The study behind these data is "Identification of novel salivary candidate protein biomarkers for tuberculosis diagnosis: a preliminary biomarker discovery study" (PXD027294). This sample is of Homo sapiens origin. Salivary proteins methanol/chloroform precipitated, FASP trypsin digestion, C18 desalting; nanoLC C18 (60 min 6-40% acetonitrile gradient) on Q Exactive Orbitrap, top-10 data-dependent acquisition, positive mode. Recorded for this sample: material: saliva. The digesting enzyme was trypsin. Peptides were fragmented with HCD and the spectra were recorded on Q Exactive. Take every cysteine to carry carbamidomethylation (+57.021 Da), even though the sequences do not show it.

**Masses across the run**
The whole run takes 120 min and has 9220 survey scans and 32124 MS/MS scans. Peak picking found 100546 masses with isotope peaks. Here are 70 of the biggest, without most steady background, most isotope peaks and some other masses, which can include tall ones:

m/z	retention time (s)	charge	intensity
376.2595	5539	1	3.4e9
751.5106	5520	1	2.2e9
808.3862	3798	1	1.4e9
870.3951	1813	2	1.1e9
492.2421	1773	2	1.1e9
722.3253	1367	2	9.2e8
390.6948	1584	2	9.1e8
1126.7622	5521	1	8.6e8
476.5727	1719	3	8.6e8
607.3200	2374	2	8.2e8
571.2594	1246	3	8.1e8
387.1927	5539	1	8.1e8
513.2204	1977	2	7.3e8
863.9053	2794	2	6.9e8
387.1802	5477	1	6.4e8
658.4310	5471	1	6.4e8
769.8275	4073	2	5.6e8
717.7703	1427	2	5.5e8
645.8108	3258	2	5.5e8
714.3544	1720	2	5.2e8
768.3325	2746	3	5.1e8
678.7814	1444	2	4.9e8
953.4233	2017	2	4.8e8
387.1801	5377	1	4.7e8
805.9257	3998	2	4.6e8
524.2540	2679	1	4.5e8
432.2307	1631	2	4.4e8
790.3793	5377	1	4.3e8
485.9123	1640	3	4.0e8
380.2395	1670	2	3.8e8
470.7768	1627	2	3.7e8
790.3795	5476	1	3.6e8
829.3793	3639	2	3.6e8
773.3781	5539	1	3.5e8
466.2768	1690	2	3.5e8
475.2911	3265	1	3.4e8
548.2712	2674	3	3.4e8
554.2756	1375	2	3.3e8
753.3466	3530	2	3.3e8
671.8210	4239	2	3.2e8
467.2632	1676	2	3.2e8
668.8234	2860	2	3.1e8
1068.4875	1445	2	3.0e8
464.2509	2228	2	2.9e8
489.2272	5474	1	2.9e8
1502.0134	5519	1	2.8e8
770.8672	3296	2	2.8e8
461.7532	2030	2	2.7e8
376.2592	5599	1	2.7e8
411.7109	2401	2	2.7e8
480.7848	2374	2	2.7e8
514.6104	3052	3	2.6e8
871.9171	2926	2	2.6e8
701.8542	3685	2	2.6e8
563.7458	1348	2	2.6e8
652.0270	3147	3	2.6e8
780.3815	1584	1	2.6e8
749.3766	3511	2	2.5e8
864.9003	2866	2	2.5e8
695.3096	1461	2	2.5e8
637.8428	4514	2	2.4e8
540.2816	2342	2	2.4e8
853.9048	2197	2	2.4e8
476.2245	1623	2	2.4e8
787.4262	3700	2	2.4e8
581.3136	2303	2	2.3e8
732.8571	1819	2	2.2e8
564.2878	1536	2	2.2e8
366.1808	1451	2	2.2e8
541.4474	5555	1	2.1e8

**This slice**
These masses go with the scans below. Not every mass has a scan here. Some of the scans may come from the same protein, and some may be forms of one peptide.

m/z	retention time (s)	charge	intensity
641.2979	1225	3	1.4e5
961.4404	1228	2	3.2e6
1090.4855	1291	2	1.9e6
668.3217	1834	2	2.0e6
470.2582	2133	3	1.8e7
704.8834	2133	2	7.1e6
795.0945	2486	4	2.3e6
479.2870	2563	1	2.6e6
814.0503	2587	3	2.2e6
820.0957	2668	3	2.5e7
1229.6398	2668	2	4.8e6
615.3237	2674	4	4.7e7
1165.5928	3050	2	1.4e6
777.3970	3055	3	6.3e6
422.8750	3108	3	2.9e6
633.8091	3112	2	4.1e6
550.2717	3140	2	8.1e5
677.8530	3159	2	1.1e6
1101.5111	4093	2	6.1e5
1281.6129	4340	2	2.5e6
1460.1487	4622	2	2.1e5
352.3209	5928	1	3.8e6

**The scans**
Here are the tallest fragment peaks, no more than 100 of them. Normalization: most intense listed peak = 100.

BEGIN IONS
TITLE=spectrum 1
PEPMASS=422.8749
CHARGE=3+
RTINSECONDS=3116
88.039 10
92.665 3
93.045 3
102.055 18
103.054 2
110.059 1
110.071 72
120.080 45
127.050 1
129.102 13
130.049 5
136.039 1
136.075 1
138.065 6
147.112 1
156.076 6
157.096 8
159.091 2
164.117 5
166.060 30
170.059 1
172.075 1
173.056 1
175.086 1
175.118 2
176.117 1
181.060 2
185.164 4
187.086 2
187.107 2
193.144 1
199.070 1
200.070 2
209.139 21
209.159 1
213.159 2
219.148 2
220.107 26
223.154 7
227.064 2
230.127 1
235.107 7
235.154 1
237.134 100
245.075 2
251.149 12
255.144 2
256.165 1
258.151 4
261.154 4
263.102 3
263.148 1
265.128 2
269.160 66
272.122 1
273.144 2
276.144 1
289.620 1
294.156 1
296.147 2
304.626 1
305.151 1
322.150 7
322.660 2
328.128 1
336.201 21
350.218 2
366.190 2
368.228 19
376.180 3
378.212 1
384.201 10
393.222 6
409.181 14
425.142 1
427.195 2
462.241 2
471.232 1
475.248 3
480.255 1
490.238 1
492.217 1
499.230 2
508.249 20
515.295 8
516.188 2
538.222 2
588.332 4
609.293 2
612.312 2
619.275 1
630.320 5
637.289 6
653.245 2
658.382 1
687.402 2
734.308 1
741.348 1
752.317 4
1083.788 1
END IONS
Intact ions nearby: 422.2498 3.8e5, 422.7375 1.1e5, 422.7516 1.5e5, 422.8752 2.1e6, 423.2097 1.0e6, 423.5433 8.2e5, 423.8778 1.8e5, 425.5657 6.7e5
Ion assignments: 269.160 y2 | 368.228 y3 | 515.295 y4 | 258.151 y4²⁺ | 630.320 y5 | 237.134 b2 | 336.201 b3 | 393.222 b4 | 508.249 b5 | 637.289 b6 | 752.317 b7 | 251.149 y2-H2O | 350.218 y3-H2O | 612.312 y5-H2O | 741.348 y6-H2O | 490.238 b5-H2O | 619.275 b6-H2O | 734.308 b7-H2O | 209.139 a2 | 480.255 a5 | 609.293 a6 | 129.102 int. VG-CO | 157.096 int. VG | 173.056 int. GD | 227.064 int. DE-H2O | 235.107 int. DF-CO | 245.075 int. DE | 263.102 int. DF | 272.122 int. VGD | 294.156 int. HVG | 384.201 int. FVH | 409.181 int. HVGD | 499.230 int. DFVH | 88.039 D immonium | 102.055 E immonium | 110.071 H immonium | 120.080 F immonium
Interpretation: VHVGDEDFVHL (very high, 99%)
Protein: Cystatin-B (CSTB, P04080)

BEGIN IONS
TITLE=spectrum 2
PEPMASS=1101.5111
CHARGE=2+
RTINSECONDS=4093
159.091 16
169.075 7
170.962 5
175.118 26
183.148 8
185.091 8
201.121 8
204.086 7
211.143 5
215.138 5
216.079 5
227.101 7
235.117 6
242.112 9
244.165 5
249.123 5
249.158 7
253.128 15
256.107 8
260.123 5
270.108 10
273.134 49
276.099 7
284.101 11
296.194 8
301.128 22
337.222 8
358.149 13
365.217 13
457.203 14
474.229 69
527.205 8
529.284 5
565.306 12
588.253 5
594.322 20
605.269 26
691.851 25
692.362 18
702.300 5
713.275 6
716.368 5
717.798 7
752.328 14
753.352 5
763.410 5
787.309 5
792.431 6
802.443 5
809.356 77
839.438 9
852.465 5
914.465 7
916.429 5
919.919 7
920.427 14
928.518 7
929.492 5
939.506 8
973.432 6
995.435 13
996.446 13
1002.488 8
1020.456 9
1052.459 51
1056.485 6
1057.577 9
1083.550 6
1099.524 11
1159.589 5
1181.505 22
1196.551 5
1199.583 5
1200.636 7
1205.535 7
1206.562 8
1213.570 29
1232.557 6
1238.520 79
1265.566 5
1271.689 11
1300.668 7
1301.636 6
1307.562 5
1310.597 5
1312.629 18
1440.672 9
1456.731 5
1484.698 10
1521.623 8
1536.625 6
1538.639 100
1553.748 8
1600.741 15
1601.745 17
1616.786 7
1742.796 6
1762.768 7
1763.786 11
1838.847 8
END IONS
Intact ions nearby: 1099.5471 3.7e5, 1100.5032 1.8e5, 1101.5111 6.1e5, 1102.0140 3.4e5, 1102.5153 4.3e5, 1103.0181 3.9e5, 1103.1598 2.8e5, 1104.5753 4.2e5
Ion assignments: 175.118 y1 | 565.306 y4 | 792.431 y6 | 939.506 y7 | 1099.524 y8 | 1213.570 y9 | 1312.629 y10 | 1440.672 y11 | 1838.847 y15 | 919.919 y15²⁺ | 1196.551 y9-NH3 | 249.158 a2 | 920.427 y15²⁺+i
Interpretation: YLSPGDEQVNCFNINYLR (high, 90%)
Protein: Extracellular matrix protein 1 (ECM1, Q16610)

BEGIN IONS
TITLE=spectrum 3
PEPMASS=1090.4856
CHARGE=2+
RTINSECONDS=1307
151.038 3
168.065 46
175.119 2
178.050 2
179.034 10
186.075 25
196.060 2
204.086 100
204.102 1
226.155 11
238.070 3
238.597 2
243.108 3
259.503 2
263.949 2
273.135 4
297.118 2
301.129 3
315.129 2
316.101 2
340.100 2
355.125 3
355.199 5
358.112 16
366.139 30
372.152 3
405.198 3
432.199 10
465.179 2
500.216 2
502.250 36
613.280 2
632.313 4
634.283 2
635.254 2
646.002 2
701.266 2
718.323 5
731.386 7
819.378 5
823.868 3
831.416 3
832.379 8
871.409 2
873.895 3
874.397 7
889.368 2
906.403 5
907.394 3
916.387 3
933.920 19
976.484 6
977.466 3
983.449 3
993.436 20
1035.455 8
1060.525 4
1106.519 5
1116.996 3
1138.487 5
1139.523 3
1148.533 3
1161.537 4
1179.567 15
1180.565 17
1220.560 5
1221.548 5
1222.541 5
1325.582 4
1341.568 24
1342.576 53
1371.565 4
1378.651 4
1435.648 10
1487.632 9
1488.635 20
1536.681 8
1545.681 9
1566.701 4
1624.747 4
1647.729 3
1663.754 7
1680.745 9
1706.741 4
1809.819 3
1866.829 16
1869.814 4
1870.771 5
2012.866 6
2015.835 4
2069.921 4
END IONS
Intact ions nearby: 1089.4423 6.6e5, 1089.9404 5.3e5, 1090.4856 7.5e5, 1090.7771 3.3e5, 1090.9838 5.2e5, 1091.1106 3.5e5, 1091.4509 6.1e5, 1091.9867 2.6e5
Ion assignments: 405.198 y3 | 502.250 y4 | 718.323 y6 | 819.378 y7 | 906.403 y8 | 993.436 y9 | 1106.519 y10 | 1220.560 y11 | 1378.651 y13 | 1435.648 y14 | 1536.681 y15 | 1680.745 y17 | 243.108 b3 | 372.152 b4 | 500.216 b5 | 613.280 y5-H2O | 889.368 y8-NH3 | 832.379 y17-NH3²⁺ | 355.125 b4-NH3
Interpretation: GQGEQGSTGGTNISSTSEPKEE (very high, 99%)
Protein: Extracellular matrix protein 1 (ECM1, Q16610)

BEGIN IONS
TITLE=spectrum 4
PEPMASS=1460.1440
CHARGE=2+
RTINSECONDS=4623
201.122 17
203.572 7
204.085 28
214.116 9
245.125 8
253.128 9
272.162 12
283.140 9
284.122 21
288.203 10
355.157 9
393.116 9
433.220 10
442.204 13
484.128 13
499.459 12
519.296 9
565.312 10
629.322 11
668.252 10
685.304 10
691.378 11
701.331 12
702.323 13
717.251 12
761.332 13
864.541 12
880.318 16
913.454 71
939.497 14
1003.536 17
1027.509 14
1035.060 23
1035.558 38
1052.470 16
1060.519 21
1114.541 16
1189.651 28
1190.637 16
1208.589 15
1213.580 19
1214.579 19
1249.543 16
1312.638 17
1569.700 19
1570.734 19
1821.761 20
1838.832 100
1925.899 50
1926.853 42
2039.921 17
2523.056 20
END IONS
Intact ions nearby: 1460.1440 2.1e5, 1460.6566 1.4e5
Compared with scan 2, the neutral mass is about 717.27 Da heavier. Recurring here: scan 2's y4, y7, y9 and y10.
Ion assignments: 288.203 y2 | 565.312 y4 | 939.497 y7 | 1213.580 y9 | 1312.638 y10 | 1570.734 y12 | 1926.853 y16 | 2039.921 y17 | 2523.056 y20 | 284.122 b3 | 717.251 b6 | 880.318 b7 | 484.128 int. CCY | 1214.579 y9+i
Interpretation: DPALCCYLSPGDEQ(deam)VNCFNINYLR (low, 60%) / DPALCCYLSPGDEQVNCFNINYLR with an M+1 precursor (very low, 5%)
Protein: Extracellular matrix protein 1 (ECM1, Q16610), if the peptide is right

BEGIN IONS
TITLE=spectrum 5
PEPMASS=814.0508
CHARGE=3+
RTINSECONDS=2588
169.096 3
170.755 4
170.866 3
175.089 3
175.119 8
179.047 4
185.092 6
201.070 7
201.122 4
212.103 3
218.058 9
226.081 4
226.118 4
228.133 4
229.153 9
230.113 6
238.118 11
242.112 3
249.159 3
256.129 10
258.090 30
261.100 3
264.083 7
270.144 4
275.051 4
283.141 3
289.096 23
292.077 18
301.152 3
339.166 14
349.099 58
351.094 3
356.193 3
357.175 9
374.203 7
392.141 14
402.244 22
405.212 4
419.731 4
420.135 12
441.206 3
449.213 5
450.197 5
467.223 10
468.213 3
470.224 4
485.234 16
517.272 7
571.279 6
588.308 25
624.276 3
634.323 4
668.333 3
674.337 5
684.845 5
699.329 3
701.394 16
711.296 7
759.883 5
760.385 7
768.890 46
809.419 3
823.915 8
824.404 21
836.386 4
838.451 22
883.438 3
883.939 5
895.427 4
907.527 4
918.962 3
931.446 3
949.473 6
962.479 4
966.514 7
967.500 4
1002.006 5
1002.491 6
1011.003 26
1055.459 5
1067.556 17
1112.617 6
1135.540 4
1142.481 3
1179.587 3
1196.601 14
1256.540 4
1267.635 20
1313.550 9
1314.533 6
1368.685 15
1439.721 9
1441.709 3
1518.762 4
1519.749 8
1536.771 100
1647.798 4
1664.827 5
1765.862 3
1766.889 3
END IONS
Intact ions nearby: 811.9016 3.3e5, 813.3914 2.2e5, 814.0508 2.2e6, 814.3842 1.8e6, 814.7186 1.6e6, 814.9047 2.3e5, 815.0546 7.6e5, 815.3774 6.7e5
Ion assignments: 175.119 y1 | 402.244 y3 | 517.272 y4 | 588.308 y5 | 701.394 y6 | 838.451 y7 | 419.731 y7²⁺ | 966.514 y8 | 1067.556 y9 | 1196.601 y10 | 1267.635 y11 | 634.323 y11²⁺ | 1368.685 y12 | 684.845 y12²⁺ | 1439.721 y13 | 1536.771 y14 | 768.890 y14²⁺ | 1664.827 y15 | 883.438 y16²⁺ | 918.962 y17²⁺ | 962.479 y18²⁺ | 1011.003 y19²⁺ | 292.077 b2 | 349.099 b3 | 420.135 b4 | 571.279 y5-NH3 | 1518.762 y14-H2O | 1519.749 y14-NH3 | 759.883 y14-H2O²⁺ | 1647.798 y15-NH3 | 823.915 y15-H2O²⁺ | 824.404 y15-NH3²⁺ | 1002.006 y19-H2O²⁺ | 1002.491 y19-NH3²⁺ | 264.083 a2 | 392.141 a4 | 169.096 int. AP | 185.092 int. PS | 212.103 int. TQ-H2O | 218.058 int. CG | 226.118 int. QP | 228.133 int. QV | 230.113 int. TQ | 238.118 int. APS-H2O | 256.129 int. APS | 270.144 int. PAT | 283.141 int. ATQ-H2O | 289.096 int. CGA | 301.152 int. ATQ | 357.175 int. PSAT | 470.224 int. PATAE | 485.234 int. PSATQ | 760.385 y14-H2O²⁺+i | 883.939 y16²⁺+i
Interpretation: MCGAPSATQPATAETQHIADQVR (very high, 99%)
Protein: Cystatin-B (CSTB, P04080)

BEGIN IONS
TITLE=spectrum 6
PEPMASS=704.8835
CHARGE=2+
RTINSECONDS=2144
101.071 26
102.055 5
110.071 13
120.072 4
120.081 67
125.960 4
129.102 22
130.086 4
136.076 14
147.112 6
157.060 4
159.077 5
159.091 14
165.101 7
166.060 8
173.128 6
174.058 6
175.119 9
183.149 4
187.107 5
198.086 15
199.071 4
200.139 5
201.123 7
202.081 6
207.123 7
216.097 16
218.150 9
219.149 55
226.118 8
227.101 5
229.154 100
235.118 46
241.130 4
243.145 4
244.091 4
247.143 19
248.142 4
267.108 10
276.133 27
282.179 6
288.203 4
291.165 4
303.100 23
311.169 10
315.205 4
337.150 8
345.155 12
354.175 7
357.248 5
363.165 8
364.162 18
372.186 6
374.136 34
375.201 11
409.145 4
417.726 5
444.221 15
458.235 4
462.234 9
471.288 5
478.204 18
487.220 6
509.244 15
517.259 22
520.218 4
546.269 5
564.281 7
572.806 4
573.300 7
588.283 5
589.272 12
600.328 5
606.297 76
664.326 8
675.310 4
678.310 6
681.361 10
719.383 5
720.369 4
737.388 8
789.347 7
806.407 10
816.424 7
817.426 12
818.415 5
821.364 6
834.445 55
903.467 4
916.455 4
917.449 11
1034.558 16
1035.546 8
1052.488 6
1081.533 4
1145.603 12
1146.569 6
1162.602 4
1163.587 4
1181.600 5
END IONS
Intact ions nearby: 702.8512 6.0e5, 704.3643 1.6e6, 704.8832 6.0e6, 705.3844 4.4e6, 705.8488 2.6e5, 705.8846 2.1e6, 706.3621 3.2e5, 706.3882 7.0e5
Ion assignments: 229.154 y2 | 357.248 y3 | 471.288 y4 | 600.328 y5 | 737.388 y6 | 834.445 y7 | 417.726 y7²⁺ | 1034.558 y9 | 1162.602 y10 | 247.143 b2 | 375.201 b3 | 462.234 b4 | 719.383 y6-H2O | 720.369 y6-NH3 | 816.424 y7-H2O | 817.426 y7-NH3 | 1145.603 y10-NH3 | 572.806 y10-H2O²⁺ | 573.300 y10-NH3²⁺ | 444.221 b4-H2O | 1163.587 b10-NH3 | 219.149 a2 | 345.155 int. FQS-H2O | 354.175 int. ENK-H2O | 363.165 int. FQS | 364.162 int. PHE | 372.186 int. ENK | 478.204 int. PHEN | 509.244 int. HENK | 606.297 int. PHENK | 101.071 Q immonium | 102.055 E immonium | 110.071 H immonium | 120.081 F immonium
Interpretation: VFQSLPHENKPL (very high, 99%)
Protein: Cystatin-B (CSTB, P04080)

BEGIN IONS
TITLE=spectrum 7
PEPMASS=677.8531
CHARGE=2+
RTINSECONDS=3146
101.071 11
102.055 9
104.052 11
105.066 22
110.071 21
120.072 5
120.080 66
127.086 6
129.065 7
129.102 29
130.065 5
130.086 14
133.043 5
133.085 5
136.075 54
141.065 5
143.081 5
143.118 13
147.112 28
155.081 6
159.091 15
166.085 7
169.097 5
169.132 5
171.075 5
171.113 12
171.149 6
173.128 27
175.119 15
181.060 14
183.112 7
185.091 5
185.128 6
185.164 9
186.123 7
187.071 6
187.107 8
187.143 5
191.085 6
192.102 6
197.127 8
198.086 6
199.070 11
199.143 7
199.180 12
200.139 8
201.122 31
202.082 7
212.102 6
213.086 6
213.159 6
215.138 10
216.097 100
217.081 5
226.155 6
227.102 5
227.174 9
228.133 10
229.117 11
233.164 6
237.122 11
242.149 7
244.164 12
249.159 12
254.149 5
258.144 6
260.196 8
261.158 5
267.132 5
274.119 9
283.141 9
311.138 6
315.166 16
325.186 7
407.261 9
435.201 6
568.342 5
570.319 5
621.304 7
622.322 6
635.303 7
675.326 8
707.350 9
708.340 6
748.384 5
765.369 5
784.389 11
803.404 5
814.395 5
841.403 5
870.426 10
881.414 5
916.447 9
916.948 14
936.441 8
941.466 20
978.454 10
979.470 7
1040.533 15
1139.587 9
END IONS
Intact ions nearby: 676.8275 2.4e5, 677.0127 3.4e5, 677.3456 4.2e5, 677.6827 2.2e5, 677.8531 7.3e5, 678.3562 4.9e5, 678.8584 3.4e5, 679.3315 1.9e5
Ion assignments: 147.112 y1 | 260.196 y2 | 407.261 y3 | 570.319 y4 | 870.426 y7 | 941.466 y8 | 1040.533 y9 | 1139.587 y10 | 216.097 b2 | 315.166 b3 | 129.102 y1-H2O | 130.086 y1-NH3 | 198.086 b2-H2O | 199.070 b2-NH3 | 228.133 int. VAG | 101.071 Q immonium | 120.080 F immonium | 136.075 Y immonium
Interpretation: SQVVAGT(fo)NYFIK (high, 85%)
Protein: Cystatin-B (CSTB, P04080)

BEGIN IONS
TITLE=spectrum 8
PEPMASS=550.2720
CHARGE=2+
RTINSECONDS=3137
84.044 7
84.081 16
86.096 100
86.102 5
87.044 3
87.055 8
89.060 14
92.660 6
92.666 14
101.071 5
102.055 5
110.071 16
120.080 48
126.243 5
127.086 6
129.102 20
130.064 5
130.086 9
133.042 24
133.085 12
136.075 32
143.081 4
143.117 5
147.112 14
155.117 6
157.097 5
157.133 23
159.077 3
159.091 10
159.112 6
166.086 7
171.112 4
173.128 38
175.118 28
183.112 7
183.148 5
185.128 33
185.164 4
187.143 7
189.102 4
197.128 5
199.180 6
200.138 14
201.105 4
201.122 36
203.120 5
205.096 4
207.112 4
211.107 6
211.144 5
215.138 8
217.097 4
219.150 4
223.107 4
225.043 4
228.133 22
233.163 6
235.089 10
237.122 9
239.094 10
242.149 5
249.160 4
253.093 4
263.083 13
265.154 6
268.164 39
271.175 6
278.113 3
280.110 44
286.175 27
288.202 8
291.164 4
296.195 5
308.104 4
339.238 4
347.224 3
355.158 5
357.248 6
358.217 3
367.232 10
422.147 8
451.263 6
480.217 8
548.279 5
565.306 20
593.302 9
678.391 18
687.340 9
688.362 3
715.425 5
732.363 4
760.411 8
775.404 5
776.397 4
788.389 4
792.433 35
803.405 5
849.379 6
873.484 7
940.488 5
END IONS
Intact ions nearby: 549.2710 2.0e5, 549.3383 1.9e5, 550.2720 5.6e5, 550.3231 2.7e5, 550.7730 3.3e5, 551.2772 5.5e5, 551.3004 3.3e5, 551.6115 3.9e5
Compared with scan 2, the neutral mass is about 1102.48 Da lighter. The peaks in common include scan 2's y1, y4 and y6.
Ion assignments: 175.118 y1 | 288.202 y2 | 451.263 y3 | 565.306 y4 | 678.391 y5 | 792.433 y6 | 308.104 b2 | 422.147 b3 | 271.175 y2-NH3 | 548.279 y4-NH3 | 775.404 y6-NH3 | 133.042 a1 | 280.110 a2 | 86.096 L/I immonium | 87.055 N immonium | 120.080 F immonium | 136.075 Y immonium
Interpretation: CFNINYLR (very high, 99%)
Protein: Extracellular matrix protein 1 (ECM1, Q16610)

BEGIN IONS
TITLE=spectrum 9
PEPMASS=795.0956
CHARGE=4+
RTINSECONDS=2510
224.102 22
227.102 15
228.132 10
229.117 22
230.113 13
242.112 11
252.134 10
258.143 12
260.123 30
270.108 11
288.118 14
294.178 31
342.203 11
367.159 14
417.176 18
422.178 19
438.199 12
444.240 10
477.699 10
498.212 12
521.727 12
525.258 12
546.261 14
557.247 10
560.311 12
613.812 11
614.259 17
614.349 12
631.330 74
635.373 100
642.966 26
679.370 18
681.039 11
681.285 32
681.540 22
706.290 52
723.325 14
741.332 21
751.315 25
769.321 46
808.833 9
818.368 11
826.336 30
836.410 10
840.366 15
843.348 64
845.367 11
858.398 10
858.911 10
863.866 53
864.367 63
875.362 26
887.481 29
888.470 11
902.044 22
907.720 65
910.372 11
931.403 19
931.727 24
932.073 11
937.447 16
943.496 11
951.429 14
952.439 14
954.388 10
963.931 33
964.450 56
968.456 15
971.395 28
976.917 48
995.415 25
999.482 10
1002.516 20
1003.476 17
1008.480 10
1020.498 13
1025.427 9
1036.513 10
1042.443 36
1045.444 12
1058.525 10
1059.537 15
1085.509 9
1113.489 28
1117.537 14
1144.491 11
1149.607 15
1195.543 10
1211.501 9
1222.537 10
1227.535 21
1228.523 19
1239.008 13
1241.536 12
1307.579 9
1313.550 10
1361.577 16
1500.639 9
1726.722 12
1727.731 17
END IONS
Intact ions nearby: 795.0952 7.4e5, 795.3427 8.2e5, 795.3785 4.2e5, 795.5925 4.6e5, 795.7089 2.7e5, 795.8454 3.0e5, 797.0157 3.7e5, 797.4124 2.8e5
Ion assignments: 546.261 y4 | 706.290 y5 | 843.348 y6 | 422.178 y6²⁺ | 971.395 y7 | 1042.443 y8 | 521.727 y8²⁺ | 1113.489 y9 | 557.247 y9²⁺ | 1227.535 y10 | 614.259 y10²⁺ | 1500.639 y12 | 1726.722 y14 | 863.866 y14²⁺ | 976.917 y16²⁺ | 1045.444 y17²⁺ | 1239.008 y21²⁺ | 826.336 y21³⁺ | 875.362 y22³⁺ | 907.720 y23³⁺ | 931.403 y24³⁺ | 288.118 b3 | 954.388 y7-NH3 | 477.699 y7-NH3²⁺ | 1025.427 y8-NH3 | 1144.491 y19-NH3²⁺ | 270.108 b3-H2O | 367.159 b4-H2O | 438.199 b5-H2O | 260.123 a3 | 417.176 int. PFGD | 864.367 y14²⁺+i | 1727.731 y14+i
Interpretation: EGTPAPFGDQSHPEPESWNAAQHCQQDR with an M+1 precursor (very high, 99%)
Protein: Extracellular matrix protein 1 (ECM1, Q16610)

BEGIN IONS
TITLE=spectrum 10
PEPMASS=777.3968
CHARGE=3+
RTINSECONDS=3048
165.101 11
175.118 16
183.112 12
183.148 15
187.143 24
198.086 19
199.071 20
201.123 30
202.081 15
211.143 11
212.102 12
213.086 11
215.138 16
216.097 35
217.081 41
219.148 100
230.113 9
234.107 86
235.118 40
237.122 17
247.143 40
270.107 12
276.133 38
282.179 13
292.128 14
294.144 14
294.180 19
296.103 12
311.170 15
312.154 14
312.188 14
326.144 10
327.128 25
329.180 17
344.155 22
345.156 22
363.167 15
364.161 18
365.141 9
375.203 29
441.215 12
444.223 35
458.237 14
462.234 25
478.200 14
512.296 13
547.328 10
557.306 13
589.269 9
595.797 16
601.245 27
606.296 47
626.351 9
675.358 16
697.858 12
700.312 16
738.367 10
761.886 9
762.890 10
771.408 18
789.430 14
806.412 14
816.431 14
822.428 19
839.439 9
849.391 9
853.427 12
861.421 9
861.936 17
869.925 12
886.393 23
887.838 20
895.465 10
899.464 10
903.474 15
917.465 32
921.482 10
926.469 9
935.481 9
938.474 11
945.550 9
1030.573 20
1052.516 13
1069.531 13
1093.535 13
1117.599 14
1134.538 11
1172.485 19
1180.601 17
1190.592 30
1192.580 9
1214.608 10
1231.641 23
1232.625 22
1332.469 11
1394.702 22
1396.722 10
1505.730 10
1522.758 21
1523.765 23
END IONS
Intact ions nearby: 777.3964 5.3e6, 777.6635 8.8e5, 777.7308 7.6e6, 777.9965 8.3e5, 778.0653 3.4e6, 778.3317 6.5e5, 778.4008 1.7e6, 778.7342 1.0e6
Against scan 6, the neutral mass is about 921.42 Da heavier. Shared peaks include that scan's b2, b3 and b4.
Ion assignments: 234.107 y2 | 247.143 b2 | 375.203 b3 | 462.234 b4 | 938.474 b8 | 1052.516 b9 | 1180.601 b10 | 903.474 b16²⁺ | 216.097 y2-H2O | 217.081 y2-NH3 | 344.155 y3-H2O | 869.925 y15-NH3²⁺ | 926.469 y16-NH3²⁺ | 444.223 b4-H2O | 557.306 b5-H2O | 219.148 a2 | 294.180 int. PLT-H2O | 311.170 int. QSL-H2O | 312.188 int. PLT | 329.180 int. QSL | 345.156 int. FQS-H2O | 363.167 int. FQS | 364.161 int. PHE | 478.200 int. PHEN | 606.296 int. PHENK | 626.351 int. PLTLSN
Interpretation: VFQSLPHENKPLTLSNYQTN (high, 90%)
Protein: Cystatin-B (CSTB, P04080)

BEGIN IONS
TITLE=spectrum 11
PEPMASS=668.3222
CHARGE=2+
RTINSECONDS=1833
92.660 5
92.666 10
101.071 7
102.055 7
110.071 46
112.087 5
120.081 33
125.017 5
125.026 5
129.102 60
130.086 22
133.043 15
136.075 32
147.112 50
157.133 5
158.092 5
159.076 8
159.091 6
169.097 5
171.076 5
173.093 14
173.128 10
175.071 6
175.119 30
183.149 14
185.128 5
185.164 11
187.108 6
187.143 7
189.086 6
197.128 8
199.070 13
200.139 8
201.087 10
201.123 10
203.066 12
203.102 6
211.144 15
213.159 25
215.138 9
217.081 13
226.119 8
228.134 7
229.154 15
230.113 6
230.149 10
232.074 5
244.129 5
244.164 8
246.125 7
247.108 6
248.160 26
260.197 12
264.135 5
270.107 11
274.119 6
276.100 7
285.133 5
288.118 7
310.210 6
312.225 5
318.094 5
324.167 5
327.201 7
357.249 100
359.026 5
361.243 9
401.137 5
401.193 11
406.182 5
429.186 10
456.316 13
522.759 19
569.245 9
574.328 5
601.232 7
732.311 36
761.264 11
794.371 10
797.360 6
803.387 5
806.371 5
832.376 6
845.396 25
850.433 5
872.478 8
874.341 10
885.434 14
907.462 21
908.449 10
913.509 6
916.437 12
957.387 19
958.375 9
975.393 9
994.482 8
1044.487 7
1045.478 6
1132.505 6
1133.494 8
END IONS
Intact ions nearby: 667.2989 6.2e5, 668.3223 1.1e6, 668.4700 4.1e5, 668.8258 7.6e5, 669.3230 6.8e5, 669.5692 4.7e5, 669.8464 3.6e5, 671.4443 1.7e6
Ion assignments: 147.112 y1 | 248.160 y2 | 361.243 y3 | 850.433 y7 | 522.759 y9²⁺ | 429.186 b4 | 601.232 b6 | 761.264 b7 | 874.341 b8 | 975.393 b9 | 129.102 y1-H2O | 130.086 y1-NH3 | 230.149 y2-H2O | 274.119 b3-H2O | 957.387 b9-H2O | 264.135 a3 | 401.193 a4 | 110.071 H immonium | 120.081 F immonium | 133.043 C(cam) immonium
Interpretation: SGFHGDCLTLTK (very high, 99%)
Protein: Proteasome subunit beta type-1 (PSMB1, P20618)

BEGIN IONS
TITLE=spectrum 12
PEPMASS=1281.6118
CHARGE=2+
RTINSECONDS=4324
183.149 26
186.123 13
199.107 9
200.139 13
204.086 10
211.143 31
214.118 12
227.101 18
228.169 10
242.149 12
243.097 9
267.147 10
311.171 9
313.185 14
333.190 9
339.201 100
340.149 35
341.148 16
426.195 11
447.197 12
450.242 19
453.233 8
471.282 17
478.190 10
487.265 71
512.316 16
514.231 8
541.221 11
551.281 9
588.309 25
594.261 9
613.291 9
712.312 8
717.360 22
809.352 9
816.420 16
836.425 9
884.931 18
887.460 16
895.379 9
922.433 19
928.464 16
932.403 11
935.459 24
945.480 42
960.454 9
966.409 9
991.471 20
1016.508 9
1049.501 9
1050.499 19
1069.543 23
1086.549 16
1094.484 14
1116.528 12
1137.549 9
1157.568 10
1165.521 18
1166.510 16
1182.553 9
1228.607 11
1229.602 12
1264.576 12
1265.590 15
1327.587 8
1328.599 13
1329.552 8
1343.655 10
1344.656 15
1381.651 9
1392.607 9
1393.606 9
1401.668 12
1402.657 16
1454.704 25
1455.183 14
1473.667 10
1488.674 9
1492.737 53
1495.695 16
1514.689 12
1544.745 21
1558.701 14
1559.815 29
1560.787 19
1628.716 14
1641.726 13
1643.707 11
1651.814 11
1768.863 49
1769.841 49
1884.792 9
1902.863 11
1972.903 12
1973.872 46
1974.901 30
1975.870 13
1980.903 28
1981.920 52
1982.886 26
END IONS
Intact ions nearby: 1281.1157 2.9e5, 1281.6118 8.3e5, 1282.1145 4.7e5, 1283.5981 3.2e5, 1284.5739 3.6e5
Ion assignments: 333.190 y2 | 487.265 y4 | 588.309 y5 | 717.360 y6 | 816.420 y7 | 887.460 y8 | 1086.549 y10 | 1343.655 y13 | 1768.863 y18 | 884.931 y18²⁺ | 1980.903 y20 | 341.148 b3 | 1974.901 b20 | 1069.543 y10-NH3 | 1454.704 y14-H2O | 214.118 int. AAA | 339.201 int. PLQ | 426.195 int. PGAAE | 541.221 int. PGAAED | 551.281 int. PLQPD | 1344.656 y13+i | 1981.920 y20+i
Interpretation: (carb)-AEPLQPDPGAAEDAAAQAVETPGWK (very low, 35%)
Protein: Heme-binding protein 2 (HEBP2, Q9Y5Z4), if the peptide is right

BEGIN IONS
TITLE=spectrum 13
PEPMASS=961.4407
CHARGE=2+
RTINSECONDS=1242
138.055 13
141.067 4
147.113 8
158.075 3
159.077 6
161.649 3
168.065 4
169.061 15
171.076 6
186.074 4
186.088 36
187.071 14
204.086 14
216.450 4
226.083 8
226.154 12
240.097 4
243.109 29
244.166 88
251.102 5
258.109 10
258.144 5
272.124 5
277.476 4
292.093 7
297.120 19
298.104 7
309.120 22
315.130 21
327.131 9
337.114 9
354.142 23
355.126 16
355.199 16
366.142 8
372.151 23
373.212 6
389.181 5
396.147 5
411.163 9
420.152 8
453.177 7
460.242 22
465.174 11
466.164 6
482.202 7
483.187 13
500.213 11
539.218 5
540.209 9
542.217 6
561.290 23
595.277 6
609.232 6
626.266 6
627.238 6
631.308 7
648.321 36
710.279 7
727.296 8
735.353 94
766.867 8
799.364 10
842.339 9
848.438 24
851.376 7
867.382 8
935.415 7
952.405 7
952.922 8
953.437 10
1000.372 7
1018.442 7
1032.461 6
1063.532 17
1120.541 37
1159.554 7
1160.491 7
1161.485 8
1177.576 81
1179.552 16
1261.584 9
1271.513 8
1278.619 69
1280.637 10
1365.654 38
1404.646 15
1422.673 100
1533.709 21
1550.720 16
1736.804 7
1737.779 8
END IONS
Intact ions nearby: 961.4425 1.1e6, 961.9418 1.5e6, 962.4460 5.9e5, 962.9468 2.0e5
Relative to scan 3, this peptide measures about 258.09 Da lighter. Shared peaks include that scan's b3, b4 and b5. Shifted by that mass: scan 3's y3 to 147.113 (y1 here), y4 to 244.166 (y2 here), y6 to 460.242 (y4 here), y7 to 561.290 (y5 here), y8 to 648.321 (y6 here).
Ion assignments: 147.113 y1 | 244.166 y2 | 373.212 y3 | 460.242 y4 | 561.290 y5 | 648.321 y6 | 735.353 y7 | 848.438 y8 | 1063.532 y10 | 1120.541 y11 | 1177.576 y12 | 1278.619 y13 | 1365.654 y14 | 1422.673 y15 | 1550.720 y16 | 1736.804 y18 | 186.088 b2 | 243.109 b3 | 372.151 b4 | 500.213 b5 | 226.154 y2-H2O | 355.199 y3-H2O | 1159.554 y12-H2O | 1261.584 y13-NH3 | 631.308 y13-NH3²⁺ | 1404.646 y15-H2O | 1533.709 y16-NH3 | 766.867 y16-H2O²⁺ | 169.061 b2-NH3 | 226.083 b3-NH3 | 354.142 b4-H2O | 355.126 b4-NH3 | 482.202 b5-H2O | 483.187 b5-NH3 | 539.218 b6-H2O | 540.209 b6-NH3 | 627.238 b7-NH3 | 727.296 b8-H2O | 842.339 b10-NH3 | 952.922 precursor-NH3²⁺ | 141.067 int. TG-H2O | 159.077 int. TG | 187.071 int. GE | 240.097 int. EQ-H2O | 258.109 int. EQ | 297.120 int. QGE-H2O | 315.130 int. QGE
Interpretation: GQGEQGSTGGTNISSTSEPK (very high, 99%)
Protein: Extracellular matrix protein 1 (ECM1, Q16610)

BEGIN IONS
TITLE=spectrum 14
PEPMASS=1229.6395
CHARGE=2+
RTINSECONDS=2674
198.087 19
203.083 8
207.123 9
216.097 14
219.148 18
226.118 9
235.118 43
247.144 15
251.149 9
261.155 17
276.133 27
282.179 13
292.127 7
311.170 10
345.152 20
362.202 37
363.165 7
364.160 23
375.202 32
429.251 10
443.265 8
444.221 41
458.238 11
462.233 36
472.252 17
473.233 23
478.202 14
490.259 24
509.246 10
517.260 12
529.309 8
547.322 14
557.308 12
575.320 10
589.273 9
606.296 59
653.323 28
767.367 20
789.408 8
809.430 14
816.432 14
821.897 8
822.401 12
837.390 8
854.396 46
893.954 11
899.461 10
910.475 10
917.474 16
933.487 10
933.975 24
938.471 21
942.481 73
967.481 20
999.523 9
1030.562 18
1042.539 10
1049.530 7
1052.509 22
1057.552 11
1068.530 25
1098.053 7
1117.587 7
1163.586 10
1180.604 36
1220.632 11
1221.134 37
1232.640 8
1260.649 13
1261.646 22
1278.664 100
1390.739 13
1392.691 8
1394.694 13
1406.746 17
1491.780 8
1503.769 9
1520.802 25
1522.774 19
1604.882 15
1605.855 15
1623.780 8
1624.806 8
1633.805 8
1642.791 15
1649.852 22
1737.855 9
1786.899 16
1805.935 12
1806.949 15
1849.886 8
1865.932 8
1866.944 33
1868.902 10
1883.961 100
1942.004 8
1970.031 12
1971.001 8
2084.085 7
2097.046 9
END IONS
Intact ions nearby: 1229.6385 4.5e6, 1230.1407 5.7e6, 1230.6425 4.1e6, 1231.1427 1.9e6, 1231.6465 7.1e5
Compared with scan 10, this peptide measures about 128.10 Da heavier. Shared peaks include scan 10's b2, b3, b4, b8, b9 and b10. Moved by the same mass: scan 10's y2 to 362.202 (y3 here).
Ion assignments: 261.155 y2 | 362.202 y3 | 490.259 y4 | 653.323 y5 | 767.367 y6 | 854.396 y7 | 967.481 y8 | 1068.530 y9 | 1278.664 y11 | 1406.746 y12 | 1520.802 y13 | 1649.852 y14 | 1786.899 y15 | 893.954 y15²⁺ | 1883.961 y16 | 942.481 y16²⁺ | 2084.085 y18 | 1042.539 y18²⁺ | 247.144 b2 | 375.202 b3 | 462.233 b4 | 575.320 b5 | 809.430 b7 | 938.471 b8 | 1052.509 b9 | 1180.604 b10 | 1390.739 b12 | 1491.780 b13 | 1604.882 b14 | 1805.935 b16 | 472.252 y4-H2O | 473.233 y4-NH3 | 1261.646 y11-NH3 | 1503.769 y13-NH3 | 1865.932 y16-H2O | 1866.944 y16-NH3 | 933.975 y16-NH3²⁺ | 1098.053 y19-NH3²⁺ | 444.221 b4-H2O | 557.308 b5-H2O | 1163.586 b10-NH3 | 219.148 a2 | 547.322 a5 | 910.475 a8 | 1220.632 precursor-H2O²⁺ | 1221.134 precursor-NH3²⁺ | 198.087 int. QS-H2O | 207.123 int. PH-CO | 216.097 int. QS | 235.118 int. PH | 276.133 int. FQ | 292.127 int. YQ | 345.152 int. FQS-H2O | 363.165 int. FQS | 364.160 int. PHE | 478.202 int. PHEN | 509.246 int. HENK | 606.296 int. PHENK | 1806.949 b16+i
Interpretation: VFQSLPHENKPLTLSNYQTNK (very high, 99%)
Protein: Cystatin-B (CSTB, P04080)

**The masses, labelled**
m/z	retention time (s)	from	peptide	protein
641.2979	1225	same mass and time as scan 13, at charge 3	GQGEQGSTGGTNISSTSEPK	ECM1
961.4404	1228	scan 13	GQGEQGSTGGTNISSTSEPK	ECM1
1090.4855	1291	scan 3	GQGEQGSTGGTNISSTSEPKEE	ECM1
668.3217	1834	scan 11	SGFHGDCLTLTK	PSMB1
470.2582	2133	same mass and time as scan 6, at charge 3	VFQSLPHENKPL	CSTB
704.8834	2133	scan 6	VFQSLPHENKPL	CSTB
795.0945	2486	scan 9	EGTPAPFGDQSHPEPESWNAAQHCQQDR with an M+1 precursor	ECM1
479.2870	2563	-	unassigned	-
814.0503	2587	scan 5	MCGAPSATQPATAETQHIADQVR	CSTB
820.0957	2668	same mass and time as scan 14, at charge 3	VFQSLPHENKPLTLSNYQTNK	CSTB
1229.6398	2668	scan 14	VFQSLPHENKPLTLSNYQTNK	CSTB
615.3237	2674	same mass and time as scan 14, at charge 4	VFQSLPHENKPLTLSNYQTNK	CSTB
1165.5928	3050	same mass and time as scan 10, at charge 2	VFQSLPHENKPLTLSNYQTN	CSTB
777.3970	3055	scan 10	VFQSLPHENKPLTLSNYQTN	CSTB
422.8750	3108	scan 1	VHVGDEDFVHL	CSTB
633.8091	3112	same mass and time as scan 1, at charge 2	VHVGDEDFVHL	CSTB
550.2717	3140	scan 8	CFNINYLR	ECM1
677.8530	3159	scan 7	SQVVAGT(fo)NYFIK	CSTB
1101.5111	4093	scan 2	YLSPGDEQVNCFNINYLR	ECM1
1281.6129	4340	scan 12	(carb)-AEPLQPDPGAAEDAAAQAVETPGWK (only a guess)	HEBP2, if the peptide is right
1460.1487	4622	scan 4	DPALCCYLSPGDEQ(deam)VNCFNINYLR (uncertain)	ECM1, if the peptide is right
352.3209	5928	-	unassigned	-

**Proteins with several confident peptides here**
- Scans 1, 5, 6, 7, 10 and 14: 6 peptides of Cystatin-B (CSTB, P04080). These scans cover residues 2-24, 45-67 and 69-89 of its 98 residues.
- Scans 2, 3, 8, 9 and 13: 5 peptides of Extracellular matrix protein 1 (ECM1, Q16610). These scans cover residues 128-155, 488-505 and 519-540 of its 540 residues. Scan 4 may belong here too.